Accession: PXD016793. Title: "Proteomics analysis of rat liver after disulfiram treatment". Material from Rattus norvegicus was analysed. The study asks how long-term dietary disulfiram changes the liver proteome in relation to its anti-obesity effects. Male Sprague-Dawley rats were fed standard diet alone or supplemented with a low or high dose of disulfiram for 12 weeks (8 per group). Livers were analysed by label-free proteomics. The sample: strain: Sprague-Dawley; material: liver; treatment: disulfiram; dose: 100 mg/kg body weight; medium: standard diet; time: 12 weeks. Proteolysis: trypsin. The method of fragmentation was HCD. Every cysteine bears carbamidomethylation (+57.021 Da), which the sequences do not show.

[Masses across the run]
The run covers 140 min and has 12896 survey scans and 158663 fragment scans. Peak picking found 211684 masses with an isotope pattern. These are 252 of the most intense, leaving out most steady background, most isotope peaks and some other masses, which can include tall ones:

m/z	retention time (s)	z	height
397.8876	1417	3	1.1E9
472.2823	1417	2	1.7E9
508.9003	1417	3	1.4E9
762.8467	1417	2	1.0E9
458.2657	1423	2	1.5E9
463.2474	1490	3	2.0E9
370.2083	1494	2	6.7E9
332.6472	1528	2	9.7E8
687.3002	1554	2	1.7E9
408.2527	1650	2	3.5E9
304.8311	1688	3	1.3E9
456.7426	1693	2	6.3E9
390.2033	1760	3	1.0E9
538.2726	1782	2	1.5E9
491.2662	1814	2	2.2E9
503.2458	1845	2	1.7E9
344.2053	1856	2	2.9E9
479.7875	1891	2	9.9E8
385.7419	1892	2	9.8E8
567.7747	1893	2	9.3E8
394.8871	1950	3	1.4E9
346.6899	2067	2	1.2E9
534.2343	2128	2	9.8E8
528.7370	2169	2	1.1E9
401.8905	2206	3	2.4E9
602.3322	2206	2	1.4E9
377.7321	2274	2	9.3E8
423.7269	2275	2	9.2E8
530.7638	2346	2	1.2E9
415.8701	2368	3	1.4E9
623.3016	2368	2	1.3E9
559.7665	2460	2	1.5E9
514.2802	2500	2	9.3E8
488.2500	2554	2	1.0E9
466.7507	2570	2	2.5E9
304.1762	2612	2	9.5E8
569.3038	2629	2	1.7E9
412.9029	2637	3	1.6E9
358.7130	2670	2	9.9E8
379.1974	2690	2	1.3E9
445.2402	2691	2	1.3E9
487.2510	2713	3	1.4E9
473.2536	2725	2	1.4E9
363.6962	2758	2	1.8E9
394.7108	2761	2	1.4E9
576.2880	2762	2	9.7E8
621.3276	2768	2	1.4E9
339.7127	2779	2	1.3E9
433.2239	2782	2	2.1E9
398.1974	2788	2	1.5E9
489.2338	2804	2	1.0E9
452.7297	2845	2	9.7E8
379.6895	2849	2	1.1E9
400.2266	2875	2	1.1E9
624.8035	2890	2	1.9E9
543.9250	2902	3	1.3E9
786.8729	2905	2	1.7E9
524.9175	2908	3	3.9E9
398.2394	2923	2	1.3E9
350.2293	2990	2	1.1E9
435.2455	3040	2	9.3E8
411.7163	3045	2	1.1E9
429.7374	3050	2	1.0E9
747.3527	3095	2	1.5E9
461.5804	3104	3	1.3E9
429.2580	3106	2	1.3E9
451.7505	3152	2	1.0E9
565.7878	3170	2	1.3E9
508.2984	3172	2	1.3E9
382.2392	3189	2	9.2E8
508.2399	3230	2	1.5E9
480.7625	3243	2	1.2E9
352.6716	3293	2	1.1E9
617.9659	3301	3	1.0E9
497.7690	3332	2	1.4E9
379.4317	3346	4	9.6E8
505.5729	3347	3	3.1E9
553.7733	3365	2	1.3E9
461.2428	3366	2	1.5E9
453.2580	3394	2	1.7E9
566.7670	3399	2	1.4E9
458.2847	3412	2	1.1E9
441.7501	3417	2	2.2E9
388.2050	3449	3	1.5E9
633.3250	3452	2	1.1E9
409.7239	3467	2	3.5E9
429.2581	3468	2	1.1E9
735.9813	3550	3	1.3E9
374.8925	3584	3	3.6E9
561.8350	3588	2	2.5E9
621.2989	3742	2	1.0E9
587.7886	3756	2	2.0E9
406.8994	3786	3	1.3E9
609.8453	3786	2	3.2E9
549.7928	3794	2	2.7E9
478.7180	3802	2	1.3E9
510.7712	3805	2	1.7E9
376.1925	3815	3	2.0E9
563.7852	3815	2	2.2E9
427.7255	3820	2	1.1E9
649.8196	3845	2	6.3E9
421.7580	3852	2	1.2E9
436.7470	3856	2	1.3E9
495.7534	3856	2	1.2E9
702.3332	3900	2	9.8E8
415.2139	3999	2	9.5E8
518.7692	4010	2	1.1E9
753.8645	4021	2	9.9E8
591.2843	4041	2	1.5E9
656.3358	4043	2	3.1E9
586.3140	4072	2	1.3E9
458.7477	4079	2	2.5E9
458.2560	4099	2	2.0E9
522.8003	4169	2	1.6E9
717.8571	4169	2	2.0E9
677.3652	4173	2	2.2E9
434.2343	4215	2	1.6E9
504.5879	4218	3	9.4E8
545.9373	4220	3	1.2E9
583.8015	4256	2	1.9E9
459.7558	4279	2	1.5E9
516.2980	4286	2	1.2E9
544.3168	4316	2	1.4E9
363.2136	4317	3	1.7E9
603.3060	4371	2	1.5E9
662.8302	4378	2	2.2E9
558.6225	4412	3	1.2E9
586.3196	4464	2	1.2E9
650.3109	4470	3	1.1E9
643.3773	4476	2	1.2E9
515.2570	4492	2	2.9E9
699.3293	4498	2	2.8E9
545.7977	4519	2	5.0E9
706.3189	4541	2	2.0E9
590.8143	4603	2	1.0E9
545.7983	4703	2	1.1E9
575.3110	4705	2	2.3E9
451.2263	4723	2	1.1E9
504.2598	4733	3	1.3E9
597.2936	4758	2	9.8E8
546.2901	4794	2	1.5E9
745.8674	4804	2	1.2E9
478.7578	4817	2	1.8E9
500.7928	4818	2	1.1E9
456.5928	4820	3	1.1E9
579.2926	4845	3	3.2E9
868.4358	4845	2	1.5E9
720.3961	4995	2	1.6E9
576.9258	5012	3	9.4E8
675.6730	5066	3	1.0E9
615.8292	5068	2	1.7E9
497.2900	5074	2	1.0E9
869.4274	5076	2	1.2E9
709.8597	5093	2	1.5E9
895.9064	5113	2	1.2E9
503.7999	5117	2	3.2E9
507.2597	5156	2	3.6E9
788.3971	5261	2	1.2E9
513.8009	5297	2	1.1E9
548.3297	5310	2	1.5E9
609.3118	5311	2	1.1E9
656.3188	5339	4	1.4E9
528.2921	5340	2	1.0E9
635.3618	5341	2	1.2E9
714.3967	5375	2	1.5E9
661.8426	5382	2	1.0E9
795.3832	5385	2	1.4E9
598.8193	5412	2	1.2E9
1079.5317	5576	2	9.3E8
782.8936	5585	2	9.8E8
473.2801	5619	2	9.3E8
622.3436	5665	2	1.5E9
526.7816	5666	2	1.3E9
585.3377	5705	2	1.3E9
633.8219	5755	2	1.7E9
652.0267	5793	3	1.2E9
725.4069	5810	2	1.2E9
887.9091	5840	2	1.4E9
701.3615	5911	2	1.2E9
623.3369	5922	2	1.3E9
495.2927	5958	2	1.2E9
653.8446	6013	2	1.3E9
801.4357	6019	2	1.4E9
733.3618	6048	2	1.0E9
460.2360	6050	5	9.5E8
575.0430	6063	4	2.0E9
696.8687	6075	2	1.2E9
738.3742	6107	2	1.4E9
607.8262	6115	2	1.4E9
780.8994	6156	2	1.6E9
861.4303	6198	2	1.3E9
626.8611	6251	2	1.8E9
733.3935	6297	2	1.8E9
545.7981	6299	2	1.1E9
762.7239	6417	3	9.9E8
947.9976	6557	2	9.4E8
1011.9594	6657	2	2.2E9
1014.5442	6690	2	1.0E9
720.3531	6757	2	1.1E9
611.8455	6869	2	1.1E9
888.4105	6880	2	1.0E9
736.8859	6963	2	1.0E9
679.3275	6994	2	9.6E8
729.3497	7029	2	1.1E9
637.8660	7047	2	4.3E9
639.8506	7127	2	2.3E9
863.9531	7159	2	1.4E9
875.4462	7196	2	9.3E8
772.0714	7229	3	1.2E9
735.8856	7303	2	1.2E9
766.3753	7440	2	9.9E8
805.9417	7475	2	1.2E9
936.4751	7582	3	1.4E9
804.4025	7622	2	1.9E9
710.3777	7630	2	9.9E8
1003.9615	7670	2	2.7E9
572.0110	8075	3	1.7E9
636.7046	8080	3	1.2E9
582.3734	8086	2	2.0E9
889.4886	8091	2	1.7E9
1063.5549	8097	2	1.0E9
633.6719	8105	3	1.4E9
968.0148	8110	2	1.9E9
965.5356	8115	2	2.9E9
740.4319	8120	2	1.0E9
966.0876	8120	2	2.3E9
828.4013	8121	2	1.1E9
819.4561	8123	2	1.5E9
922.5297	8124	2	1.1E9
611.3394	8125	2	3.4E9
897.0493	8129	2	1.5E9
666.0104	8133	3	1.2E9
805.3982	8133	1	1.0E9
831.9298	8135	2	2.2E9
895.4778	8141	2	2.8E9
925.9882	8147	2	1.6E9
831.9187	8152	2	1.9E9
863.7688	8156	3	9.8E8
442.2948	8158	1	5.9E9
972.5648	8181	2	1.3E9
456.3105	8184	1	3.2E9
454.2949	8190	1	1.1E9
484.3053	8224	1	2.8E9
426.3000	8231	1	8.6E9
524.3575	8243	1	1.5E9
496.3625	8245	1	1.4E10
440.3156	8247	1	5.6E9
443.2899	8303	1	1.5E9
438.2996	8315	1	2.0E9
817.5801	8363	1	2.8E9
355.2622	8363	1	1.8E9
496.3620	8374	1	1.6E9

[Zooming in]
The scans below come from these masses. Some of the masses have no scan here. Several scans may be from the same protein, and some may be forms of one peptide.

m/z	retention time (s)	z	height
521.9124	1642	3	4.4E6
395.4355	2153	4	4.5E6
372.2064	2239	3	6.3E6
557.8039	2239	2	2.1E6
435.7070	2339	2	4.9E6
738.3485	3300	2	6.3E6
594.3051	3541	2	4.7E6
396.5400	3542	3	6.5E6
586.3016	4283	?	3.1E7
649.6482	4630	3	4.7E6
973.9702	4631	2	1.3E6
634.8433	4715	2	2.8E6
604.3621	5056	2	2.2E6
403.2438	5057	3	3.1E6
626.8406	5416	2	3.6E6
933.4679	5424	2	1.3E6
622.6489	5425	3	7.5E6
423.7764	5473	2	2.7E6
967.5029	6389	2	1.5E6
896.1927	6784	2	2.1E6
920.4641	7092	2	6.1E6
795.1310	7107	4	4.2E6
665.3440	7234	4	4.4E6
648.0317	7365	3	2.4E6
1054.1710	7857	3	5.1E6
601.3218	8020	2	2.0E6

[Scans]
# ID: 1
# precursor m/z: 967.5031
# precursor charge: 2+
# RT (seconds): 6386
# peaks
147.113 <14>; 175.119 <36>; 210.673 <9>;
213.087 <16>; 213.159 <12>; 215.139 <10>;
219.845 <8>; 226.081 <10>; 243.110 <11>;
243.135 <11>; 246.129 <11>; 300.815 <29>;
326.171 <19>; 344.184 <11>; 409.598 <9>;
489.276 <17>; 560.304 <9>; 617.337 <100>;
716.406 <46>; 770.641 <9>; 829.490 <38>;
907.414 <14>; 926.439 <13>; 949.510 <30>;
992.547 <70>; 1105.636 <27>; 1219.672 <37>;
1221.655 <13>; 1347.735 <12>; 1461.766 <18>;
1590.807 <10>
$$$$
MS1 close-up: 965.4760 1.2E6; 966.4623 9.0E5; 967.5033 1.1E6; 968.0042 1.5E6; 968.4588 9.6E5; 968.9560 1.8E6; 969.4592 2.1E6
Fragment assignments: y1 +R 175.119 | y4 +SNI 489.276 | y5 +A 560.304 | y6 +G 617.337 | y7 +V 716.406 | y8 +L 829.490 | y9 +Y 992.547 | y10 +L 1105.636 | y11 +N 1219.672 | y12 +Q 1347.735 | y13 +N 1461.766 | y14 +E 1590.807 | b3 +ETL 344.184 | b2-H2O 213.087 | b3-H2O 326.171 | int LV 213.159 | int TL 215.139 | int NQ 243.110 | int LE 243.135
First choice: ETLENQNLYLVGASNIR, probability 0.99

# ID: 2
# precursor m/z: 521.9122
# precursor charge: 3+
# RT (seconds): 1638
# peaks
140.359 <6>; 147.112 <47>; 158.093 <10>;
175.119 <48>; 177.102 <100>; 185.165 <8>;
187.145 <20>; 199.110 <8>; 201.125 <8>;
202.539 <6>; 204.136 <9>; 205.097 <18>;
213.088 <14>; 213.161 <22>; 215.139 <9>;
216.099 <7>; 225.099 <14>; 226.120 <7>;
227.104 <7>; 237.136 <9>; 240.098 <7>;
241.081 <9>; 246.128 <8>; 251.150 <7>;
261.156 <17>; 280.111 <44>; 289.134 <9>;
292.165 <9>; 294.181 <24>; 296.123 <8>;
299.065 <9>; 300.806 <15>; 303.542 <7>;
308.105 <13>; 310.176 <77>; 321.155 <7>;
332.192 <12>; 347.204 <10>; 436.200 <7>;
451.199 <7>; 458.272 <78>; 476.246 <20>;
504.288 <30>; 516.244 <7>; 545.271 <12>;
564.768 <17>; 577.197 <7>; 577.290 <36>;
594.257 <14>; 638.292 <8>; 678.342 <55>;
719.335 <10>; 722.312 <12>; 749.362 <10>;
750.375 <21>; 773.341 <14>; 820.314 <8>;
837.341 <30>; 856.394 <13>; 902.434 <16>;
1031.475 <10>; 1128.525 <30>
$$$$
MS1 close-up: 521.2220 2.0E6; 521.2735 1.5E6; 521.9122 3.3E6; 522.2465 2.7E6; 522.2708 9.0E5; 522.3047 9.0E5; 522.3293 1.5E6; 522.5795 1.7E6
Fragment assignments: y1 +R 175.119 | y3 +AT 347.204 | y4 +E 476.246 | y5 +T 577.290 | y6 +T 678.342 | y8 +SH 902.434 | y9 +E 1031.475 | y9 2+ 516.244 | y10 +P 1128.525 | y10 2+ 564.768 | b2 +KC 289.134 | b3 +F 436.200 | y1-NH3 158.093
First choice: KCFPESHTTEATR, probability 0.99

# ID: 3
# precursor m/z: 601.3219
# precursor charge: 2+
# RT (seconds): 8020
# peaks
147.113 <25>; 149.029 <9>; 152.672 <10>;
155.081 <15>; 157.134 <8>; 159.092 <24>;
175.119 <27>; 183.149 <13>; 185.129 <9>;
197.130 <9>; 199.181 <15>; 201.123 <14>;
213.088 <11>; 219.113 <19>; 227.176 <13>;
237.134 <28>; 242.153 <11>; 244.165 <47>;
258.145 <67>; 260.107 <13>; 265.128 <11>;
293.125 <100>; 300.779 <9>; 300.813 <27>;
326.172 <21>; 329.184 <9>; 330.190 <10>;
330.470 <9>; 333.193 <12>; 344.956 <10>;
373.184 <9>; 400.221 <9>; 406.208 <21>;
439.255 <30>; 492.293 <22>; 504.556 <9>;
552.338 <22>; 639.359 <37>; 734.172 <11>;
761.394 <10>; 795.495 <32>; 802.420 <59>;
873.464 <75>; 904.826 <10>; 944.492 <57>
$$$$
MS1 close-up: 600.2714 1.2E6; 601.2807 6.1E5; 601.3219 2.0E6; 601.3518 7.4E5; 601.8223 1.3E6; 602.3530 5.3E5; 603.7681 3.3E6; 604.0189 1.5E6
Fragment assignments: y1 +R 175.119 | y4 +FLG 492.293 | y5 +F 639.359 | y6 +Y 802.420 | y7 +A 873.464 | y8 +A 944.492 | b3 +SGL 258.145 | b4 +A 329.184 | b5 +A 400.221
First choice: SGLAAYFFLGR, probability 0.99

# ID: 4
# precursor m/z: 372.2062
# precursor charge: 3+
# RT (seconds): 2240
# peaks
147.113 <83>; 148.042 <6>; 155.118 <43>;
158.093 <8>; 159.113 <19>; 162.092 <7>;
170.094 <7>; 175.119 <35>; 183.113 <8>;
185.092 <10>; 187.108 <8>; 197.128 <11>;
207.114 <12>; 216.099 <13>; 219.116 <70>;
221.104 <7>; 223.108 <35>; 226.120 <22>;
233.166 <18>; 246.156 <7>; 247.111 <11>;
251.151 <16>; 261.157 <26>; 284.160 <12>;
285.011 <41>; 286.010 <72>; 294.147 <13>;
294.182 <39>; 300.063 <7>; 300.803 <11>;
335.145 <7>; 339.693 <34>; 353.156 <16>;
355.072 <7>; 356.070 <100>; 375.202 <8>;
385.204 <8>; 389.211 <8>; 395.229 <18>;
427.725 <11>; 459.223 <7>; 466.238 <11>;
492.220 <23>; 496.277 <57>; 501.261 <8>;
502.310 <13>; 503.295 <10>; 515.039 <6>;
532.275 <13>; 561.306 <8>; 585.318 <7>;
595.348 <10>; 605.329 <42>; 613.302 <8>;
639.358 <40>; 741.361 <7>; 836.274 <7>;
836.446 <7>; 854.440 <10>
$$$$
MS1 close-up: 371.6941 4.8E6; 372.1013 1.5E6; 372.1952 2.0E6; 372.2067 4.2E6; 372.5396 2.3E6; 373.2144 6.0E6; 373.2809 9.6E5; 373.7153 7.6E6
Fragment assignments: y1 +K 147.113 | y3 +QN 389.211 | y5 +HL 639.358 | y8 2+ +FSQ 501.261 | b2 +IF 261.157 | b5 +SQH 613.302 | b7 +LQ 854.440 | b7 2+ 427.725 | b4-NH3 459.223 | b7-H2O 836.446 | a2 233.166
First choice: IFSQHLQNK, probability 0.99

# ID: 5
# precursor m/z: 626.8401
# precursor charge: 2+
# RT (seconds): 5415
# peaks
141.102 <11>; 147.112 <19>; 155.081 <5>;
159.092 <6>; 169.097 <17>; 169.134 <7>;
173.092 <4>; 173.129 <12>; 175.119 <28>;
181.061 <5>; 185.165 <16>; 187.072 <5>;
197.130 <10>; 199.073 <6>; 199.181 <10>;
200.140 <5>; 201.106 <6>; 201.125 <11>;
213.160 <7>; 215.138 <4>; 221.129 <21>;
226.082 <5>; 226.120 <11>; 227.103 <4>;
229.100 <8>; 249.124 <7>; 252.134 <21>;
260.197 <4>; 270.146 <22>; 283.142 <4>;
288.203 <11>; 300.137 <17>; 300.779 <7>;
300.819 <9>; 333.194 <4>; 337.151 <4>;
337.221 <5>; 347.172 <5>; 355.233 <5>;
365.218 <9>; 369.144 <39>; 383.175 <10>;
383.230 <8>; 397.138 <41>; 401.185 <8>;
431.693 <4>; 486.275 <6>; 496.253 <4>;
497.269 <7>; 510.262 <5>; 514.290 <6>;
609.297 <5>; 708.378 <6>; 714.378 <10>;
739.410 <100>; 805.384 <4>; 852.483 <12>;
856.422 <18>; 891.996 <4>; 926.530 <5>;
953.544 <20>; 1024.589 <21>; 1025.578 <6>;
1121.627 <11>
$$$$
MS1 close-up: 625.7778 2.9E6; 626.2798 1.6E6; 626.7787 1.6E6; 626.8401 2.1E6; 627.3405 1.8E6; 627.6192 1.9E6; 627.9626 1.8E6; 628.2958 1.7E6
Fragment assignments: y1 +R 175.119 | y2 +L 288.203 | y6 739.410 | y7 +L 852.483 | y8 +T 953.544 | y9 +A 1024.589 | y10 +P 1121.627 | b2 +MP 229.100 | b3 +A 300.137 | b4 +T 401.185 | y4-NH3 497.269 | b4-H2O 383.175 | b5-H2O 496.253 | a2 201.106 | int PAT-H2O 252.134 | int PAT 270.146 | int PATL 383.230
First choice: MPATLPQPELR, probability 0.99

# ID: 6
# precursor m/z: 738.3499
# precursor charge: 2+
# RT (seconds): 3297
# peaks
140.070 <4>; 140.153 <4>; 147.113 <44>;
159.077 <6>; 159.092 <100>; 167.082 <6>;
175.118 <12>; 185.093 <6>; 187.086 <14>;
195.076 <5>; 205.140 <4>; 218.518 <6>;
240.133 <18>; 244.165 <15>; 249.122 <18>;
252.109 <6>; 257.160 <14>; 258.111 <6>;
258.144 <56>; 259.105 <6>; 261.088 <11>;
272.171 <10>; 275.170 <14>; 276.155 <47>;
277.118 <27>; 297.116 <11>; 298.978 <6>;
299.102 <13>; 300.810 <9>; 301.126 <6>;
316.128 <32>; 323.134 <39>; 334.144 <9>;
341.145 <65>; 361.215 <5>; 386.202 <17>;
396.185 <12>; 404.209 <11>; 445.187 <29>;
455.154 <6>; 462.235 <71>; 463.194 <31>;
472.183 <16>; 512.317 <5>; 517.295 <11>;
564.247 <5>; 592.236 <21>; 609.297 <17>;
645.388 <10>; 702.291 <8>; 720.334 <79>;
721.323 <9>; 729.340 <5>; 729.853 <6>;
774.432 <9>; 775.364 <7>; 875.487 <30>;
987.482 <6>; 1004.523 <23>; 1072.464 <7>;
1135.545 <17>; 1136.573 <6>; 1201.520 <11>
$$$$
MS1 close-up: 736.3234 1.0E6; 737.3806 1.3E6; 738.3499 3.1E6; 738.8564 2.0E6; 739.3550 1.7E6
Fragment assignments: y1 +K 147.113 | y2 +Q 275.170 | y3 +E 404.209 | y4 +L 517.295 | y5 +K 645.388 | y6 +E 774.432 | y7 +T 875.487 | y8 +E 1004.523 | y9 +M 1135.545 | b3 +(pyro)-QTQ 341.145 | b4 +M 472.183 | b10 1201.520 | y2-H2O 257.160 | y2-NH3 258.144 | y3-H2O 386.202 | y8-NH3 987.482 | b2-H2O 195.076 | b3-H2O 323.134 | b4-NH3 455.154 | a2 185.093 | prec-H2O 2+ 729.340 | prec-NH3 2+ 729.853
First choice: (pyro)-QTQMETEKLEQK, probability 0.90

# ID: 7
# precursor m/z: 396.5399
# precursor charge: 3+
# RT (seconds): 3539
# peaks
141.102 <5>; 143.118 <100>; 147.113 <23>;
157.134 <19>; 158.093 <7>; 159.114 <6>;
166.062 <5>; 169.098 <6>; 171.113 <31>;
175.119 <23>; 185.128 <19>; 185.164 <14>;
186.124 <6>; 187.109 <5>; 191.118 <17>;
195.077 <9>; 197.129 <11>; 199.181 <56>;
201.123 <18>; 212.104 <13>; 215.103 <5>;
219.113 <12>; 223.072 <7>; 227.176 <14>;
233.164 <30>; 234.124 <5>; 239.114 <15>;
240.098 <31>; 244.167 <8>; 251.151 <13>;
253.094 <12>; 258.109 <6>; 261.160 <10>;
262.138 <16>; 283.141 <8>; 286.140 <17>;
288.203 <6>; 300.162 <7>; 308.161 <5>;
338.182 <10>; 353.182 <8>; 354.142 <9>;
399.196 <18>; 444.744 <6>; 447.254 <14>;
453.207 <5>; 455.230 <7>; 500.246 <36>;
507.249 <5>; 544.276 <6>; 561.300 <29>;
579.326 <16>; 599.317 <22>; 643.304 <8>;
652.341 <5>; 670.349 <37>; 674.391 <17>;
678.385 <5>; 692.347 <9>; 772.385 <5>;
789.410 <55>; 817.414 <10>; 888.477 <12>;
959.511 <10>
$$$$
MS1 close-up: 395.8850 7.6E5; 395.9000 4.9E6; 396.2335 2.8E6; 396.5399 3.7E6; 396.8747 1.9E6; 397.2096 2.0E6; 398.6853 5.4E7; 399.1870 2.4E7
Fragment assignments: y1 +K 147.113 | y2 +D 262.138 | y3 +H 399.196 | y4 +T 500.246 | y5 +V 599.317 | y5 2+ 300.162 | y6 +A 670.349 | y7 +F 817.414 | b2 +EQ 258.109 | b7 789.410 | y6-H2O 652.341 | b2-H2O 240.098 | b3-H2O 353.182 | b7-NH3 772.385 | b8-NH3 2+ 455.230 | int VTH 338.182 | int THD 354.142 | int VTHD 453.207
First choice: EQLFAVTHDK, probability 0.99

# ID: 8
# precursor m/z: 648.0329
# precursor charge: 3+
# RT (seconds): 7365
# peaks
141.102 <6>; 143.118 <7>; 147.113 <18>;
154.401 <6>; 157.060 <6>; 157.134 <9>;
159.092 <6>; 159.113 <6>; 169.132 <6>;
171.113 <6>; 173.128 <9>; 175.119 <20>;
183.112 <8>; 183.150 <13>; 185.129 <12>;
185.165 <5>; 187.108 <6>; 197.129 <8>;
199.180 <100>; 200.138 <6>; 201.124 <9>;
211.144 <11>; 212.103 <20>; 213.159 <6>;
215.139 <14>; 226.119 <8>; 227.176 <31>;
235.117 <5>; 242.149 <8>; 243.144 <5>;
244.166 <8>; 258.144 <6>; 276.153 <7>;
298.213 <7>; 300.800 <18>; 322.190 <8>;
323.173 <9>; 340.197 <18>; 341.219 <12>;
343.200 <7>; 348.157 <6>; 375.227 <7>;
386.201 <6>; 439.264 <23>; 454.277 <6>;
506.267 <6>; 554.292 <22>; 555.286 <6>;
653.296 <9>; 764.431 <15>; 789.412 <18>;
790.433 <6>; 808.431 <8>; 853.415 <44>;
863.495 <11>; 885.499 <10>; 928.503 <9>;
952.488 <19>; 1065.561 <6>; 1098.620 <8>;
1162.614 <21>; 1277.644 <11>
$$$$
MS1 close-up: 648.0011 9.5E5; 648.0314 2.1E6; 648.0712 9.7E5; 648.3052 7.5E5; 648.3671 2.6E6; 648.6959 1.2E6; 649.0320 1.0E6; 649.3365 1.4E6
Fragment assignments: y1 +K 147.113 | y2 +E 276.153 | y3 +V 375.227 | y4 +M 506.267 | y5 +M(ox) 653.296 | y7 +SL 853.415 | y8 +V 952.488 | y9 +L 1065.561 | y10 +P 1162.614 | y11 +D 1277.644 | b2 +IL 227.176 | b8 2+ 439.264 | y2-H2O 258.144 | y7-CH4SO 789.412 | y10-CH4SO 1098.620 | a2 199.180 | int VS-CO 159.113 | int SL-CO 173.128 | int SL-H2O 183.112 | int LP-CO 183.150 | int LV-CO 185.165 | int VS 187.108 | int SL 201.124 | int LP 211.144 | int PN 212.103 | int LV 213.159 | int NK 243.144 | int PNK 340.197 | int SLM(ox) 348.157 | int PNKVD 554.292
First choice: ILPNKVDPLVSLM(ox)MVEK, probability 0.90 or ILPNKVDPLVSLMM(ox)VEK, probability 0.10
Too few site-determining ions to place the modification firmly.

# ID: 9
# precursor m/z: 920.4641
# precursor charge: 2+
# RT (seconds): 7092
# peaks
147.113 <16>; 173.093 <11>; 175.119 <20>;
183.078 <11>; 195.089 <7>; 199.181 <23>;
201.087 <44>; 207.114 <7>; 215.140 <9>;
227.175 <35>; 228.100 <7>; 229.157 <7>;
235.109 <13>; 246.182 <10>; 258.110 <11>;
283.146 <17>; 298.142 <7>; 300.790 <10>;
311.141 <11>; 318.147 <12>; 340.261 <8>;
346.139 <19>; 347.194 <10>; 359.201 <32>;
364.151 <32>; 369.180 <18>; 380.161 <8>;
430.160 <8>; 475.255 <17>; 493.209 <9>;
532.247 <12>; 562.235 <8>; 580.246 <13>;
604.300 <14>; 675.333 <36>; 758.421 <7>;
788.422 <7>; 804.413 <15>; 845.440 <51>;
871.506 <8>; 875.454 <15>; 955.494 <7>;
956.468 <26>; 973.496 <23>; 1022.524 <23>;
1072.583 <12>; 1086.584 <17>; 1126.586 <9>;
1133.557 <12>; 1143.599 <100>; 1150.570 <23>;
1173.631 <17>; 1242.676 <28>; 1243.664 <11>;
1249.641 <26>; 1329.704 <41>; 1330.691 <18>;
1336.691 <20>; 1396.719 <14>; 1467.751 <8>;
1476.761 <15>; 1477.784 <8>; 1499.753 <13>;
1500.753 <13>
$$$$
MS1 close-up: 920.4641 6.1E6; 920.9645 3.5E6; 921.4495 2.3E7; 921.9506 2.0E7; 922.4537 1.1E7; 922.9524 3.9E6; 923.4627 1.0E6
Fragment assignments: y1 +K 147.113 | y2 +V 246.182 | y4 +ND 475.255 | y5 +E 604.300 | y6 +A 675.333 | y7 +I 788.422 | y8 +G 845.440 | y9 +Q 973.496 | y10 +L 1086.584 | y11 +G 1143.599 | y12 +V 1242.676 | y13 +S 1329.704 | y14 +F 1476.761 | b2 +EA 201.087 | b3 +Y 364.151 | y2-NH3 229.157 | y9-H2O 955.494 | y9-NH3 956.468 | y11-NH3 1126.586 | b2-H2O 183.078 | b3-H2O 346.139 | b4-H2O 493.209 | b5-H2O 580.246 | a2 173.093 | int AY-CO 207.114 | int AY 235.109 | int YF-CO 283.146 | int YF 311.141 | int AEND 430.160
First choice: EAYFSVGLQGIAENDVK, probability 0.99
Likely interfering peptide: STGEAFVQFASQEIAEK [z=2] - y3 347.194 | y7 804.413 | y8 875.454 | y9 1022.524 | y10 1150.570 | y11 1249.641 | y12 1396.719 | y13 1467.751

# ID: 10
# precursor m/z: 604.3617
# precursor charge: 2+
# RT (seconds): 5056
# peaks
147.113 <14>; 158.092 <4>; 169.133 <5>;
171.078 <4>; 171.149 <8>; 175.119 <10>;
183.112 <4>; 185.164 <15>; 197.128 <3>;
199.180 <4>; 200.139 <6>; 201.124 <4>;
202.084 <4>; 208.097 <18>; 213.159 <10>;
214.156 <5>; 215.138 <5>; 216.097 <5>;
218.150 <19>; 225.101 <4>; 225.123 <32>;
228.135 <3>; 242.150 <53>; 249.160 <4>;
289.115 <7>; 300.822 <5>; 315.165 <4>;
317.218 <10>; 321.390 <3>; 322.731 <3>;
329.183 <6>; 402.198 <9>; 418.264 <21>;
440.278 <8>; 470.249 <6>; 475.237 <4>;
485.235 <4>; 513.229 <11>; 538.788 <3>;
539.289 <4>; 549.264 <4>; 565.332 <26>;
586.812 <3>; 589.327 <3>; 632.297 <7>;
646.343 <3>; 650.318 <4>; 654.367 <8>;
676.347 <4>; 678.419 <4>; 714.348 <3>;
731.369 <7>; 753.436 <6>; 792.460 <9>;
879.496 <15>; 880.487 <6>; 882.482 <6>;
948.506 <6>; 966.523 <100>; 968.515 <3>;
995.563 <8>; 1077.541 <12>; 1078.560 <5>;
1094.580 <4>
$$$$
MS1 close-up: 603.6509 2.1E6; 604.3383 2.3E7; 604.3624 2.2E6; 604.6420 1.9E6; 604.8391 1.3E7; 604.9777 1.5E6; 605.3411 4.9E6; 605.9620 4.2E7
Fragment assignments: y1 +R 175.119 | y4 +HSA 470.249 | y6 +AL 654.367 | y7 +V 753.436 | y8 +E 882.482 | y9 +L 995.563 | b2 +IV 213.159 | y1-NH3 158.092 | a2 185.164
First choice: IVLEVALHSAR, probability 0.90
Likely interfering peptide: LQSSNIFTVAK [z=2] - y1 147.113 | y2 218.150 | b2 242.150 | y3 317.218 | b3 329.183 | y4 418.264 | y5 565.332 | y6 678.419 | y7 792.460 | y8 879.496 | y9 966.523 | y10 1094.580

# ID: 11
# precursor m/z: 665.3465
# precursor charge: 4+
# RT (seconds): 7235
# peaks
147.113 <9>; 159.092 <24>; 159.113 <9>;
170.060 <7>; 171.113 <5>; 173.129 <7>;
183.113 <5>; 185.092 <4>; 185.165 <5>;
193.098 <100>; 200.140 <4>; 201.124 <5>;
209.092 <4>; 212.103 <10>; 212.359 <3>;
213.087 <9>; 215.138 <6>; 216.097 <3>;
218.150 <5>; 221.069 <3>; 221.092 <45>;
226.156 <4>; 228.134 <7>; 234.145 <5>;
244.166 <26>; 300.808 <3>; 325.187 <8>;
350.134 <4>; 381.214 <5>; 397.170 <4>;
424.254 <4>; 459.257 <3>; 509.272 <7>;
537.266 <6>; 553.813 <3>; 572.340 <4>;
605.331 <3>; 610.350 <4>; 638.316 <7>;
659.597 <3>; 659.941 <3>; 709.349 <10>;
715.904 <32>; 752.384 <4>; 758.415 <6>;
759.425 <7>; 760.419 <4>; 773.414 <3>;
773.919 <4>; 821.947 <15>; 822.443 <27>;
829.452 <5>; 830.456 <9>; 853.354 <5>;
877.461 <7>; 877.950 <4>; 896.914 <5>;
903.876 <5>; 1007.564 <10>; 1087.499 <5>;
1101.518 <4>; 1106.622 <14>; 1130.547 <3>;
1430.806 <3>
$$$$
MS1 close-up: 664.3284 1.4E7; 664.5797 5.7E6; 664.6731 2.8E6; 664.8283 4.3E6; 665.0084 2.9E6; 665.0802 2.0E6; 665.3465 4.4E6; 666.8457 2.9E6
Fragment assignments: no ion series assigned
First choice: no confident match

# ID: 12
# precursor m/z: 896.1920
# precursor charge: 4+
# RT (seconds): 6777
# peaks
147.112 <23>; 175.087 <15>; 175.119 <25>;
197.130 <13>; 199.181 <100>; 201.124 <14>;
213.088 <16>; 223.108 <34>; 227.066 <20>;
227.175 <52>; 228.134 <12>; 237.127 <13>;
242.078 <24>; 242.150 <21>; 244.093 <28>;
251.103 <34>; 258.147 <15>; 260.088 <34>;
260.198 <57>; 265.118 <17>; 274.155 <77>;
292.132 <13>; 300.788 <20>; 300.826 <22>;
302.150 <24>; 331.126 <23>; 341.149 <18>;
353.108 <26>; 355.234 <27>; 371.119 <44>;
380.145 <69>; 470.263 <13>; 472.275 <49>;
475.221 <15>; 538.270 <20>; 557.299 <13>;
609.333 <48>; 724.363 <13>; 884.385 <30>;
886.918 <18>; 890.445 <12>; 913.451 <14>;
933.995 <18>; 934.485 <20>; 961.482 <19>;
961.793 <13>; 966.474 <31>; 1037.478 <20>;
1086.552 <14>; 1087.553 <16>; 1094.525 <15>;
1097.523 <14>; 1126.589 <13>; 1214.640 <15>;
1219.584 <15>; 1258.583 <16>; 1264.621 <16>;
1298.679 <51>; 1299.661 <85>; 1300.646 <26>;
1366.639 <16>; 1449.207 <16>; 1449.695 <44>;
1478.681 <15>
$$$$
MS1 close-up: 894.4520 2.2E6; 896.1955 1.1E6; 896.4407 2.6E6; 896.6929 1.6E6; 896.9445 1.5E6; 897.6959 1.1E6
Fragment assignments: no ion series assigned
First choice: unassigned

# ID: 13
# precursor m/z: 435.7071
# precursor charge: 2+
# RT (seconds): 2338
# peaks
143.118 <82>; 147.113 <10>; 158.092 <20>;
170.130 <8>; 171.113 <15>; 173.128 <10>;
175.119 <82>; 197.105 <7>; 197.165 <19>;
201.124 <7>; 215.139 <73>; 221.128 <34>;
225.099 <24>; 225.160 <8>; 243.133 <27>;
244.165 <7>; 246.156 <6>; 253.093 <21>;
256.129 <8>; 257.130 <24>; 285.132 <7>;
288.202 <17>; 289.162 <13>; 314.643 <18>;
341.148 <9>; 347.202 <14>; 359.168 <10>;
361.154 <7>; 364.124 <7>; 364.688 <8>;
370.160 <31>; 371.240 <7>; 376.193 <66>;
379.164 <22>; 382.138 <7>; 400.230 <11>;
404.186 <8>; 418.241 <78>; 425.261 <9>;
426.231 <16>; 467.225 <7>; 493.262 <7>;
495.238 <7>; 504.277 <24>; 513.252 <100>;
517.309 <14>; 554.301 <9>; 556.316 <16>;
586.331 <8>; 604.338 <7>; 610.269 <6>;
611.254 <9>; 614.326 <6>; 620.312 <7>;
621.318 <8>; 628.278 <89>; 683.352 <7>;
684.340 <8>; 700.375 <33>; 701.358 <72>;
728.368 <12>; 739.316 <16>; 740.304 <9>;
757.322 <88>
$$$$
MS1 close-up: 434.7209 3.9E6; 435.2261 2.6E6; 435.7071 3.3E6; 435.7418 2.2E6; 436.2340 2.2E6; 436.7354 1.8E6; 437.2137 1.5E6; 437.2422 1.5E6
Fragment assignments: no ion series assigned
First choice: not identified

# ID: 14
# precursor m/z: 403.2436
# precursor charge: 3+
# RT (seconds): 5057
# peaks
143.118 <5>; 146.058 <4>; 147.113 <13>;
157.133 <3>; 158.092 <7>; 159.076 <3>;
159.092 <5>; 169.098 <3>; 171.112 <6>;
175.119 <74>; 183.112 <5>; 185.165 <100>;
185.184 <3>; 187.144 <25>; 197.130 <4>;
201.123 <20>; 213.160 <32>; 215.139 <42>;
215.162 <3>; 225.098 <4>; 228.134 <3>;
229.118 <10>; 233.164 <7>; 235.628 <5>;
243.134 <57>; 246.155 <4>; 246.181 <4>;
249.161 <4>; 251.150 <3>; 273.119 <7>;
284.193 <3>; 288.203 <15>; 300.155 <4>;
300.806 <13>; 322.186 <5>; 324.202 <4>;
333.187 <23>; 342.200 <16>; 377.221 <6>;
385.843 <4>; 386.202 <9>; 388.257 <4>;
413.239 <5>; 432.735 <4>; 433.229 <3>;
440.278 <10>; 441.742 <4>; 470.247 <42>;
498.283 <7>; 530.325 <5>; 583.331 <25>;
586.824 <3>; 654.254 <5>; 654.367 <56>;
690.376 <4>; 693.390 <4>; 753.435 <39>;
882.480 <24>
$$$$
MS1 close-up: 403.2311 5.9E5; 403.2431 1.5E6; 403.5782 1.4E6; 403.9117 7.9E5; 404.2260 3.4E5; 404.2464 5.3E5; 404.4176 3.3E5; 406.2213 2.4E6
The same neutral mass as scan 10, in a different charge state and at about the same time. Recurring here: scan 10's b2, y1, y4, y6, y7 and y8.
Fragment assignments: y1 +R 175.119 | y2 +A 246.155 | y3 +S 333.187 | y4 +H 470.247 | y4 2+ 235.628 | y5 +L 583.331 | y6 +A 654.367 | y7 +V 753.435 | y7 2+ 377.221 | y8 +E 882.480 | y8 2+ 441.742 | y9 2+ +L 498.283 | b2 +IV 213.160 | y1-NH3 158.092 | y8-H2O 2+ 432.735 | y8-NH3 2+ 433.229 | a2 185.165 | int VA-CO 143.118 | int SA 159.076 | int VA 171.112 | int EV-CO 201.123 | int LE-CO 215.139 | int HS 225.098 | int EV 229.118 | int LE 243.134 | int LH 251.150 | int EVA 300.155 | int ALH 322.186 | int VLE 342.200 | int LEVA 413.239
First choice: IVLEVALHSAR, probability 0.99

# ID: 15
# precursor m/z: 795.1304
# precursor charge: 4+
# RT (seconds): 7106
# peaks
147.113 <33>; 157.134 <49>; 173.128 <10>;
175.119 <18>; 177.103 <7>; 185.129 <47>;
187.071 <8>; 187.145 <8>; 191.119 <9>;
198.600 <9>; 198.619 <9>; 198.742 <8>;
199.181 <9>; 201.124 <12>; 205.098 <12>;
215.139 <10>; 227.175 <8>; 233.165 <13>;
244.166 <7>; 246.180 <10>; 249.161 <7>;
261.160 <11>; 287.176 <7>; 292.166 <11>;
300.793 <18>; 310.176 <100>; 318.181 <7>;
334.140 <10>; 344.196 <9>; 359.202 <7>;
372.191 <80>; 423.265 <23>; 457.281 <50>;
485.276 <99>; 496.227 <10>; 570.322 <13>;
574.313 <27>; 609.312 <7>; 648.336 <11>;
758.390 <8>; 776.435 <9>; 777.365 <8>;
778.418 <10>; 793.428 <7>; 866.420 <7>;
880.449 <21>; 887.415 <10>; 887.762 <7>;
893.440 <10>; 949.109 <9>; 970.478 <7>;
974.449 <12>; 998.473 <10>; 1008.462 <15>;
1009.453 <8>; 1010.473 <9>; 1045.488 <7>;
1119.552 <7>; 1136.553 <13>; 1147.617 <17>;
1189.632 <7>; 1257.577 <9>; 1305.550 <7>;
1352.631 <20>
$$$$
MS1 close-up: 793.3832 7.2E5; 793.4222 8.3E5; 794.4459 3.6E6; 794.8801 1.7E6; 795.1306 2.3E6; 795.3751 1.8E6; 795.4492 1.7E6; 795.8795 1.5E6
Fragment assignments: y1 +K 147.113 | y2 +V 246.180 | y5 2+ +GAF 261.160 | y7 +QE 778.418 | y8 +D 893.440 | y9 +D 1008.462 | y10 +K 1136.553 | y12 +SE 1352.631 | y19 2+ 1045.488 | y26 3+ 949.109 | b2 +LA 185.129 | b14 2+ 777.365 | y9-NH3 2+ 496.227 | y10-NH3 1119.552 | a2 157.134 | int AFV 318.181 | int FGE 334.140
First choice: LAFGESLMTHAM(ox)TFTAVSEKDDQEGAFVK as its M+1 isotope, probability 0.70 or LAFGESLM(ox)THAMTFTAVSEKDDQEGAFVK as its M+1 isotope, probability 0.20
Too few site-determining ions to place the modification firmly.

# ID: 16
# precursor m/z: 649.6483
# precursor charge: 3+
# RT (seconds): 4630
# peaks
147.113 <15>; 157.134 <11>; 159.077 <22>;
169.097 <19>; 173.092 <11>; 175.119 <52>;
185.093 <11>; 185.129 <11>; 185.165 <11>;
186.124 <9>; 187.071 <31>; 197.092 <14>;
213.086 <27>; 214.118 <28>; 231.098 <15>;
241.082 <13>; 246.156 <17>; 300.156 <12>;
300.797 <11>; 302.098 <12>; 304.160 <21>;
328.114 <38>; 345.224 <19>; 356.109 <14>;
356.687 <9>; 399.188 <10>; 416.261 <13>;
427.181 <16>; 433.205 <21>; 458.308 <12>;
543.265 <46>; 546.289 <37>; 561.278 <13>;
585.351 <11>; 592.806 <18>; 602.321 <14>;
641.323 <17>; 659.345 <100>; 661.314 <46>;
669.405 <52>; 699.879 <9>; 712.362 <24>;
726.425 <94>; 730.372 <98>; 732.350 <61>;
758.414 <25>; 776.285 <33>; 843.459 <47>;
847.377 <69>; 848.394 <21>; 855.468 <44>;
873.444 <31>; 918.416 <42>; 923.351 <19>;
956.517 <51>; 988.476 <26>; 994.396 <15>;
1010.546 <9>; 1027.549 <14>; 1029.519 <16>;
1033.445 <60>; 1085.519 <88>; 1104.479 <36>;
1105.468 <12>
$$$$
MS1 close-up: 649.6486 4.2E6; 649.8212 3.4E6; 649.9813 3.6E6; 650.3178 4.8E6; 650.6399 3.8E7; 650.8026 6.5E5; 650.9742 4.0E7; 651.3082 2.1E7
Fragment assignments: y1 +R 175.119 | y2 +E 304.160 | y3 +E 433.205 | y4 +L 546.289 | y5 +D 661.314 | y6 +A 732.350 | y7 +D 847.377 | y8 +A 918.416 | y9 +D 1033.445 | y10 +A 1104.479 | b8 730.372 | b9 +L 843.459 | b11 +AD 1029.519 | b7-H2O 641.323 | b8-H2O 712.362 | b8-H2O 2+ 356.687 | int AL-CO 157.134 | int AS 159.077 | int AT 173.092 | int AL 185.129 | int AD 187.071 | int LAD 300.156 | int DAD 302.098
First choice: KAEATASALADADADLEER, probability 0.99
Likely interfering peptide: VNPDDVGGEALGR [z=2] - b2 214.118 | y3 345.224 | y4 416.261 | y7 659.345 | y8 758.414 | y9 873.444 | y10 988.476 | y11 1085.519

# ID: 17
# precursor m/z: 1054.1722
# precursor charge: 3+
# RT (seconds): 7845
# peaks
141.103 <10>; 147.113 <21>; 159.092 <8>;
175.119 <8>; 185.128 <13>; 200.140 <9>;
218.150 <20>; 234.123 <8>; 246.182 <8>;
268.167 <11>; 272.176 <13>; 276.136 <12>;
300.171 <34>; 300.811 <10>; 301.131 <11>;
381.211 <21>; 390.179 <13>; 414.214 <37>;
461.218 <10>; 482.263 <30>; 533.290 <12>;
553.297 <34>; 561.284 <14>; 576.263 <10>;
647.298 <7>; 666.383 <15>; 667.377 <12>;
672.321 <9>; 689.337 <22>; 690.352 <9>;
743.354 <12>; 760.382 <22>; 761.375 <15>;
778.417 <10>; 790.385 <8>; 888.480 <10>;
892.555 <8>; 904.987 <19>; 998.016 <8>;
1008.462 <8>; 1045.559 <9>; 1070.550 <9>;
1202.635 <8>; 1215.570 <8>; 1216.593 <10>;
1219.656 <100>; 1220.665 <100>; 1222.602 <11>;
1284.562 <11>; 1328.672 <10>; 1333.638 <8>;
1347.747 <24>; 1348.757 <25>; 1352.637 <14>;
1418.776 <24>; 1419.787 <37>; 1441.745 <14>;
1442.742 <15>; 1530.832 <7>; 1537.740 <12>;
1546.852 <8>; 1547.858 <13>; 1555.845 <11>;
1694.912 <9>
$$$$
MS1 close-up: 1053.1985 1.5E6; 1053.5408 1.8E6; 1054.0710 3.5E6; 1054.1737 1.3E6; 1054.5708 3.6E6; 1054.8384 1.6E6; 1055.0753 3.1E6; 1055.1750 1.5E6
Fragment assignments: y1 +K 147.113 | y2 +V 246.182 | y7 778.417 | y9 +DD 1008.462 | y12 +SEK 1352.637 | b2 +LA 185.128 | b14 1537.740 | y7-NH3 761.375
First choice: LAFGESLMTHAMTFTAVSEKDDQEGAFVK, probability 0.90
Likely interfering peptide: IWNFQAKPDDLLIATYAK [z=2] - y2 218.150 | b2 300.171 | y3 381.211 | b3 414.214 | y4 482.263 | y5 553.297 | b4 561.284 | y6 666.383 | b6 760.382 | b7 888.480 | y8 892.555 | y11 1219.656 | b11 1328.672 | b12 1441.745 | y14 1546.852

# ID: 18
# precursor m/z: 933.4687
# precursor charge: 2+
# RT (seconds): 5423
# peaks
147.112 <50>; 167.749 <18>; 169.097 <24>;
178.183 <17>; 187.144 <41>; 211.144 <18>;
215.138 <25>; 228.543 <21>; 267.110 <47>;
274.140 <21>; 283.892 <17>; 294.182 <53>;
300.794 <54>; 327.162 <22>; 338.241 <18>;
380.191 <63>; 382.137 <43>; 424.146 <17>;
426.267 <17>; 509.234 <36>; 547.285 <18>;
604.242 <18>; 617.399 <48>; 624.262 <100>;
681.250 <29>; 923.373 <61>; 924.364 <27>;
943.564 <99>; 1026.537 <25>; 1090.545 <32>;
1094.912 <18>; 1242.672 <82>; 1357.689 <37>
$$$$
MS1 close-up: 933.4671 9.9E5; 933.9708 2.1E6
Fragment assignments: y1 +K 147.112 | y2 +F 294.182 | y5 +PLI 617.399 | y8 +PQT 943.564 | y11 +PSD 1242.672 | y12 +D 1357.689 | b3 +LEH 380.191 | b4 +E 509.234 | b5 +D 624.262 | b8 +PSD 923.373 | a2 215.138 | int PL 211.144 | int EH 267.110 | int HED 382.137
First choice: LEHEDPSDPQTPLIFK, probability 0.90

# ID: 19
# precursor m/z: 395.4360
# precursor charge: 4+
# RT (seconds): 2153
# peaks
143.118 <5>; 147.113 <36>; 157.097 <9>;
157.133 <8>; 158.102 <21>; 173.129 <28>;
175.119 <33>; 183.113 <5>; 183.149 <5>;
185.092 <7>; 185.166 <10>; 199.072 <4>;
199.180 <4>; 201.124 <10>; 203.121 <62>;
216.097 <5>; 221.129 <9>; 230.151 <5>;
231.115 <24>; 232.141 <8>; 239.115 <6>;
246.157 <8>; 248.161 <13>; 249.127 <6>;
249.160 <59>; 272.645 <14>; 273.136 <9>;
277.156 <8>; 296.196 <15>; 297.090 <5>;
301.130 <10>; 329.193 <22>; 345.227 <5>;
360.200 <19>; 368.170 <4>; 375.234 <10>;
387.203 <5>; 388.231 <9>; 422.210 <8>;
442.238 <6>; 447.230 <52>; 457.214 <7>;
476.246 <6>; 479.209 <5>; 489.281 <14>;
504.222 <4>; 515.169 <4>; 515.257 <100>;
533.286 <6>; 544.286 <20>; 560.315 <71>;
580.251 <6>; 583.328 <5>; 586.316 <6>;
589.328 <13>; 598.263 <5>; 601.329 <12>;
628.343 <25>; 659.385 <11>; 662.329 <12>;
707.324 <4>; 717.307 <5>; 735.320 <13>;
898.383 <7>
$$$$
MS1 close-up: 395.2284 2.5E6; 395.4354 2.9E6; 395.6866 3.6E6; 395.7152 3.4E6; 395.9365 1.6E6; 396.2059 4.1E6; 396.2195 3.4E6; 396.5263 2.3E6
Fragment assignments: y1 +R 175.119 | y2 +A 246.157 | y3 +N 360.200 | y4 +S 447.230 | y5 +P 544.286 | y5 2+ 272.645 | b5 598.263 | b6 +H 735.320 | b6 2+ 368.170 | b7 +Y 898.383 | b4-H2O 479.209 | b5-H2O 580.251 | b6-H2O 717.307 | a2 231.115 | a6 707.324
First choice: (pyro)-QFHTTHYHPSNAR, probability 0.99

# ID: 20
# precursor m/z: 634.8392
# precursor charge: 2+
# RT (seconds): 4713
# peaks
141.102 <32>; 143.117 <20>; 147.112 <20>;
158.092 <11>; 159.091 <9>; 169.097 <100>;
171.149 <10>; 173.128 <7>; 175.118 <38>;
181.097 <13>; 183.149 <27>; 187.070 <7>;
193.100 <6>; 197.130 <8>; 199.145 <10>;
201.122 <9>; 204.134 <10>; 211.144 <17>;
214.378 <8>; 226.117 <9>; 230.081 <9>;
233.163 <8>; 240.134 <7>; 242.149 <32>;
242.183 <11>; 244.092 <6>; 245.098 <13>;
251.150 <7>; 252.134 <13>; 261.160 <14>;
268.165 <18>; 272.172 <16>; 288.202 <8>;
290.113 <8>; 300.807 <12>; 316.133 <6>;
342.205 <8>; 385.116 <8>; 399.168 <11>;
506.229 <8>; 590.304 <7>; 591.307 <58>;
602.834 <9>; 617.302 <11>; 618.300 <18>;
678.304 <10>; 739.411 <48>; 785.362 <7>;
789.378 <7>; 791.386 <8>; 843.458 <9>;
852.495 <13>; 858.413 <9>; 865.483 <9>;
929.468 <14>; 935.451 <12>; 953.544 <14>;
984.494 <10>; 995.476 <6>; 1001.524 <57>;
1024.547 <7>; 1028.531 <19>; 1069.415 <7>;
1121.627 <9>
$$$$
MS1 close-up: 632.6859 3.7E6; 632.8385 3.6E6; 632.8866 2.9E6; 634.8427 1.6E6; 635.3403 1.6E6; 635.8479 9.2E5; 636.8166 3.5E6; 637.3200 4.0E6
Relative to scan 5, this peptide measures about 16.00 Da heavier. Recurring here: scan 5's y1, y2, y6, y7, y8 and y10. Shifted by that mass: that scan's b2 to 245.098, b3 to 316.133.
Fragment assignments: y1 +R 175.118 | y2 +L 288.202 | y6 739.411 | y7 +L 852.495 | y8 +T 953.544 | y10 +PA 1121.627 | b2 +M(ox)P 245.098 | b3 +A 316.133 | y1-NH3 158.092 | b2-CH4SO 181.097 | b3-CH4SO 252.134 | b4-H2O 399.168
First choice: M(ox)PATLPQPELR, probability 0.99

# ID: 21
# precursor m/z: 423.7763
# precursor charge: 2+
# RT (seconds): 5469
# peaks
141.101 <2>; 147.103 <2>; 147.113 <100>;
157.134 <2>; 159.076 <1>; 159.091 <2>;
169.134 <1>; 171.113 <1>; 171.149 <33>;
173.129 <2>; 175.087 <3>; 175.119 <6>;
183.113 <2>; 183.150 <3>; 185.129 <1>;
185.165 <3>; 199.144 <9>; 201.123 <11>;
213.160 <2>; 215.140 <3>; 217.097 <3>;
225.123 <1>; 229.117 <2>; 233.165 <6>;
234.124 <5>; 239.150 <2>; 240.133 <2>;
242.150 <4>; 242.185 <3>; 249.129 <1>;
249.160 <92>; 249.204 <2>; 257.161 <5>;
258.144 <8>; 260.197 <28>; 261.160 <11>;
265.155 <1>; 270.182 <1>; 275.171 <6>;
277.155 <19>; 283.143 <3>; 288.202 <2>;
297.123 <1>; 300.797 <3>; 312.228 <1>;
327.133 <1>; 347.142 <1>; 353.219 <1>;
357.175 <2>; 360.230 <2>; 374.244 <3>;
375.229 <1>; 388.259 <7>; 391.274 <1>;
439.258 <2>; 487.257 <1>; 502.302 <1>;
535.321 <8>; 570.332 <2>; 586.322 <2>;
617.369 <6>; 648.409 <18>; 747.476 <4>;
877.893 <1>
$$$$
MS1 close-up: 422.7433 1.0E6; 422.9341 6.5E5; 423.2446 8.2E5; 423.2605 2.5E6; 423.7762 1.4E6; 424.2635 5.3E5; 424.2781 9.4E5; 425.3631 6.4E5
Fragment assignments: y1 +K 147.113 | y2 +Q 275.171 | y3 +L 388.259 | y4 +F 535.321 | y5 +L 648.409 | y6 +V 747.476 | y6 2+ 374.244 | b2 +VV 199.144 | b3 +L 312.228 | y2-H2O 257.161 | y2-NH3 258.144 | a2 171.149 | int VL-CO 185.165 | int VL 213.160 | int LF-CO 233.165 | int LQ 242.150 | int LF 261.160 | int VLF 360.230 | int LFLQ 502.302
First choice: VVLFLQK, probability 0.99

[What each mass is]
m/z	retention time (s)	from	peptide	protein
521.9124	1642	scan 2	KCFPESHTTEATR	Blmh
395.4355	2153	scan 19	(pyro)-QFHTTHYHPSNAR	Pitrm1
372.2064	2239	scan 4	IFSQHLQNK	Pitrm1
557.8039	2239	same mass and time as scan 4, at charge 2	IFSQHLQNK	Pitrm1
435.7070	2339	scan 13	unknown	-
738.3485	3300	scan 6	(pyro)-QTQMETEKLEQK	Pitrm1
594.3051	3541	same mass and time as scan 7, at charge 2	EQLFAVTHDK	Pitrm1
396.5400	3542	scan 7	EQLFAVTHDK	Pitrm1
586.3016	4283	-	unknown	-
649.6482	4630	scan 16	KAEATASALADADADLEER	Chmp2a
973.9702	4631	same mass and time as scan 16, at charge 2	KAEATASALADADADLEER	Chmp2a
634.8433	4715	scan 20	M(ox)PATLPQPELR	Ano10
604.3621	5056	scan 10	IVLEVALHSAR	Golga3
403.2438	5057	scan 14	IVLEVALHSAR	Golga3
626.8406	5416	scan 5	MPATLPQPELR	Ano10
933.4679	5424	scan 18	LEHEDPSDPQTPLIFK	Pitrm1
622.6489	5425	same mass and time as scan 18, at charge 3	LEHEDPSDPQTPLIFK	Pitrm1
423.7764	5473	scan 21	VVLFLQK	Myo1d
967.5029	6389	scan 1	ETLENQNLYLVGASNIR	Ano10
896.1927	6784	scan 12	unknown	-
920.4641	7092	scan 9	EAYFSVGLQGIAENDVK	Pitrm1
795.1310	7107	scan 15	LAFGESLMTHAM(ox)TFTAVSEKDDQEGAFVK as its M+1 isotope (site uncertain)	Blmh
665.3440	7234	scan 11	unknown	-
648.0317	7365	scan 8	ILPNKVDPLVSLM(ox)MVEK (site uncertain)	Psmc5
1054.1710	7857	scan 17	LAFGESLMTHAMTFTAVSEKDDQEGAFVK	Blmh
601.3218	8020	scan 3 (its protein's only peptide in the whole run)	SGLAAYFFLGR	Cmtm6 (rests on one peptide)

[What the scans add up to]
- Scans 1, 5 and 20: 2 peptides of Anoctamin (Ano10, A0ABK0LE79). These scans cover residues 218-234 and 819-829 of its 844 residues.
- Scans 2, 15 and 17: 2 peptides of Bleomycin hydrolase (Blmh, P70645). These scans cover residues 163-175 and 363-391 of its 454 residues.
- Scans 4, 6, 7, 9, 18 and 19: 6 peptides of Presequence protease, mitochondrial (Pitrm1, A0A0G2K6D5). These scans cover residues 183-198, 215-223, 251-263, 385-401, 513-524 and 989-998 of its 1035 residues.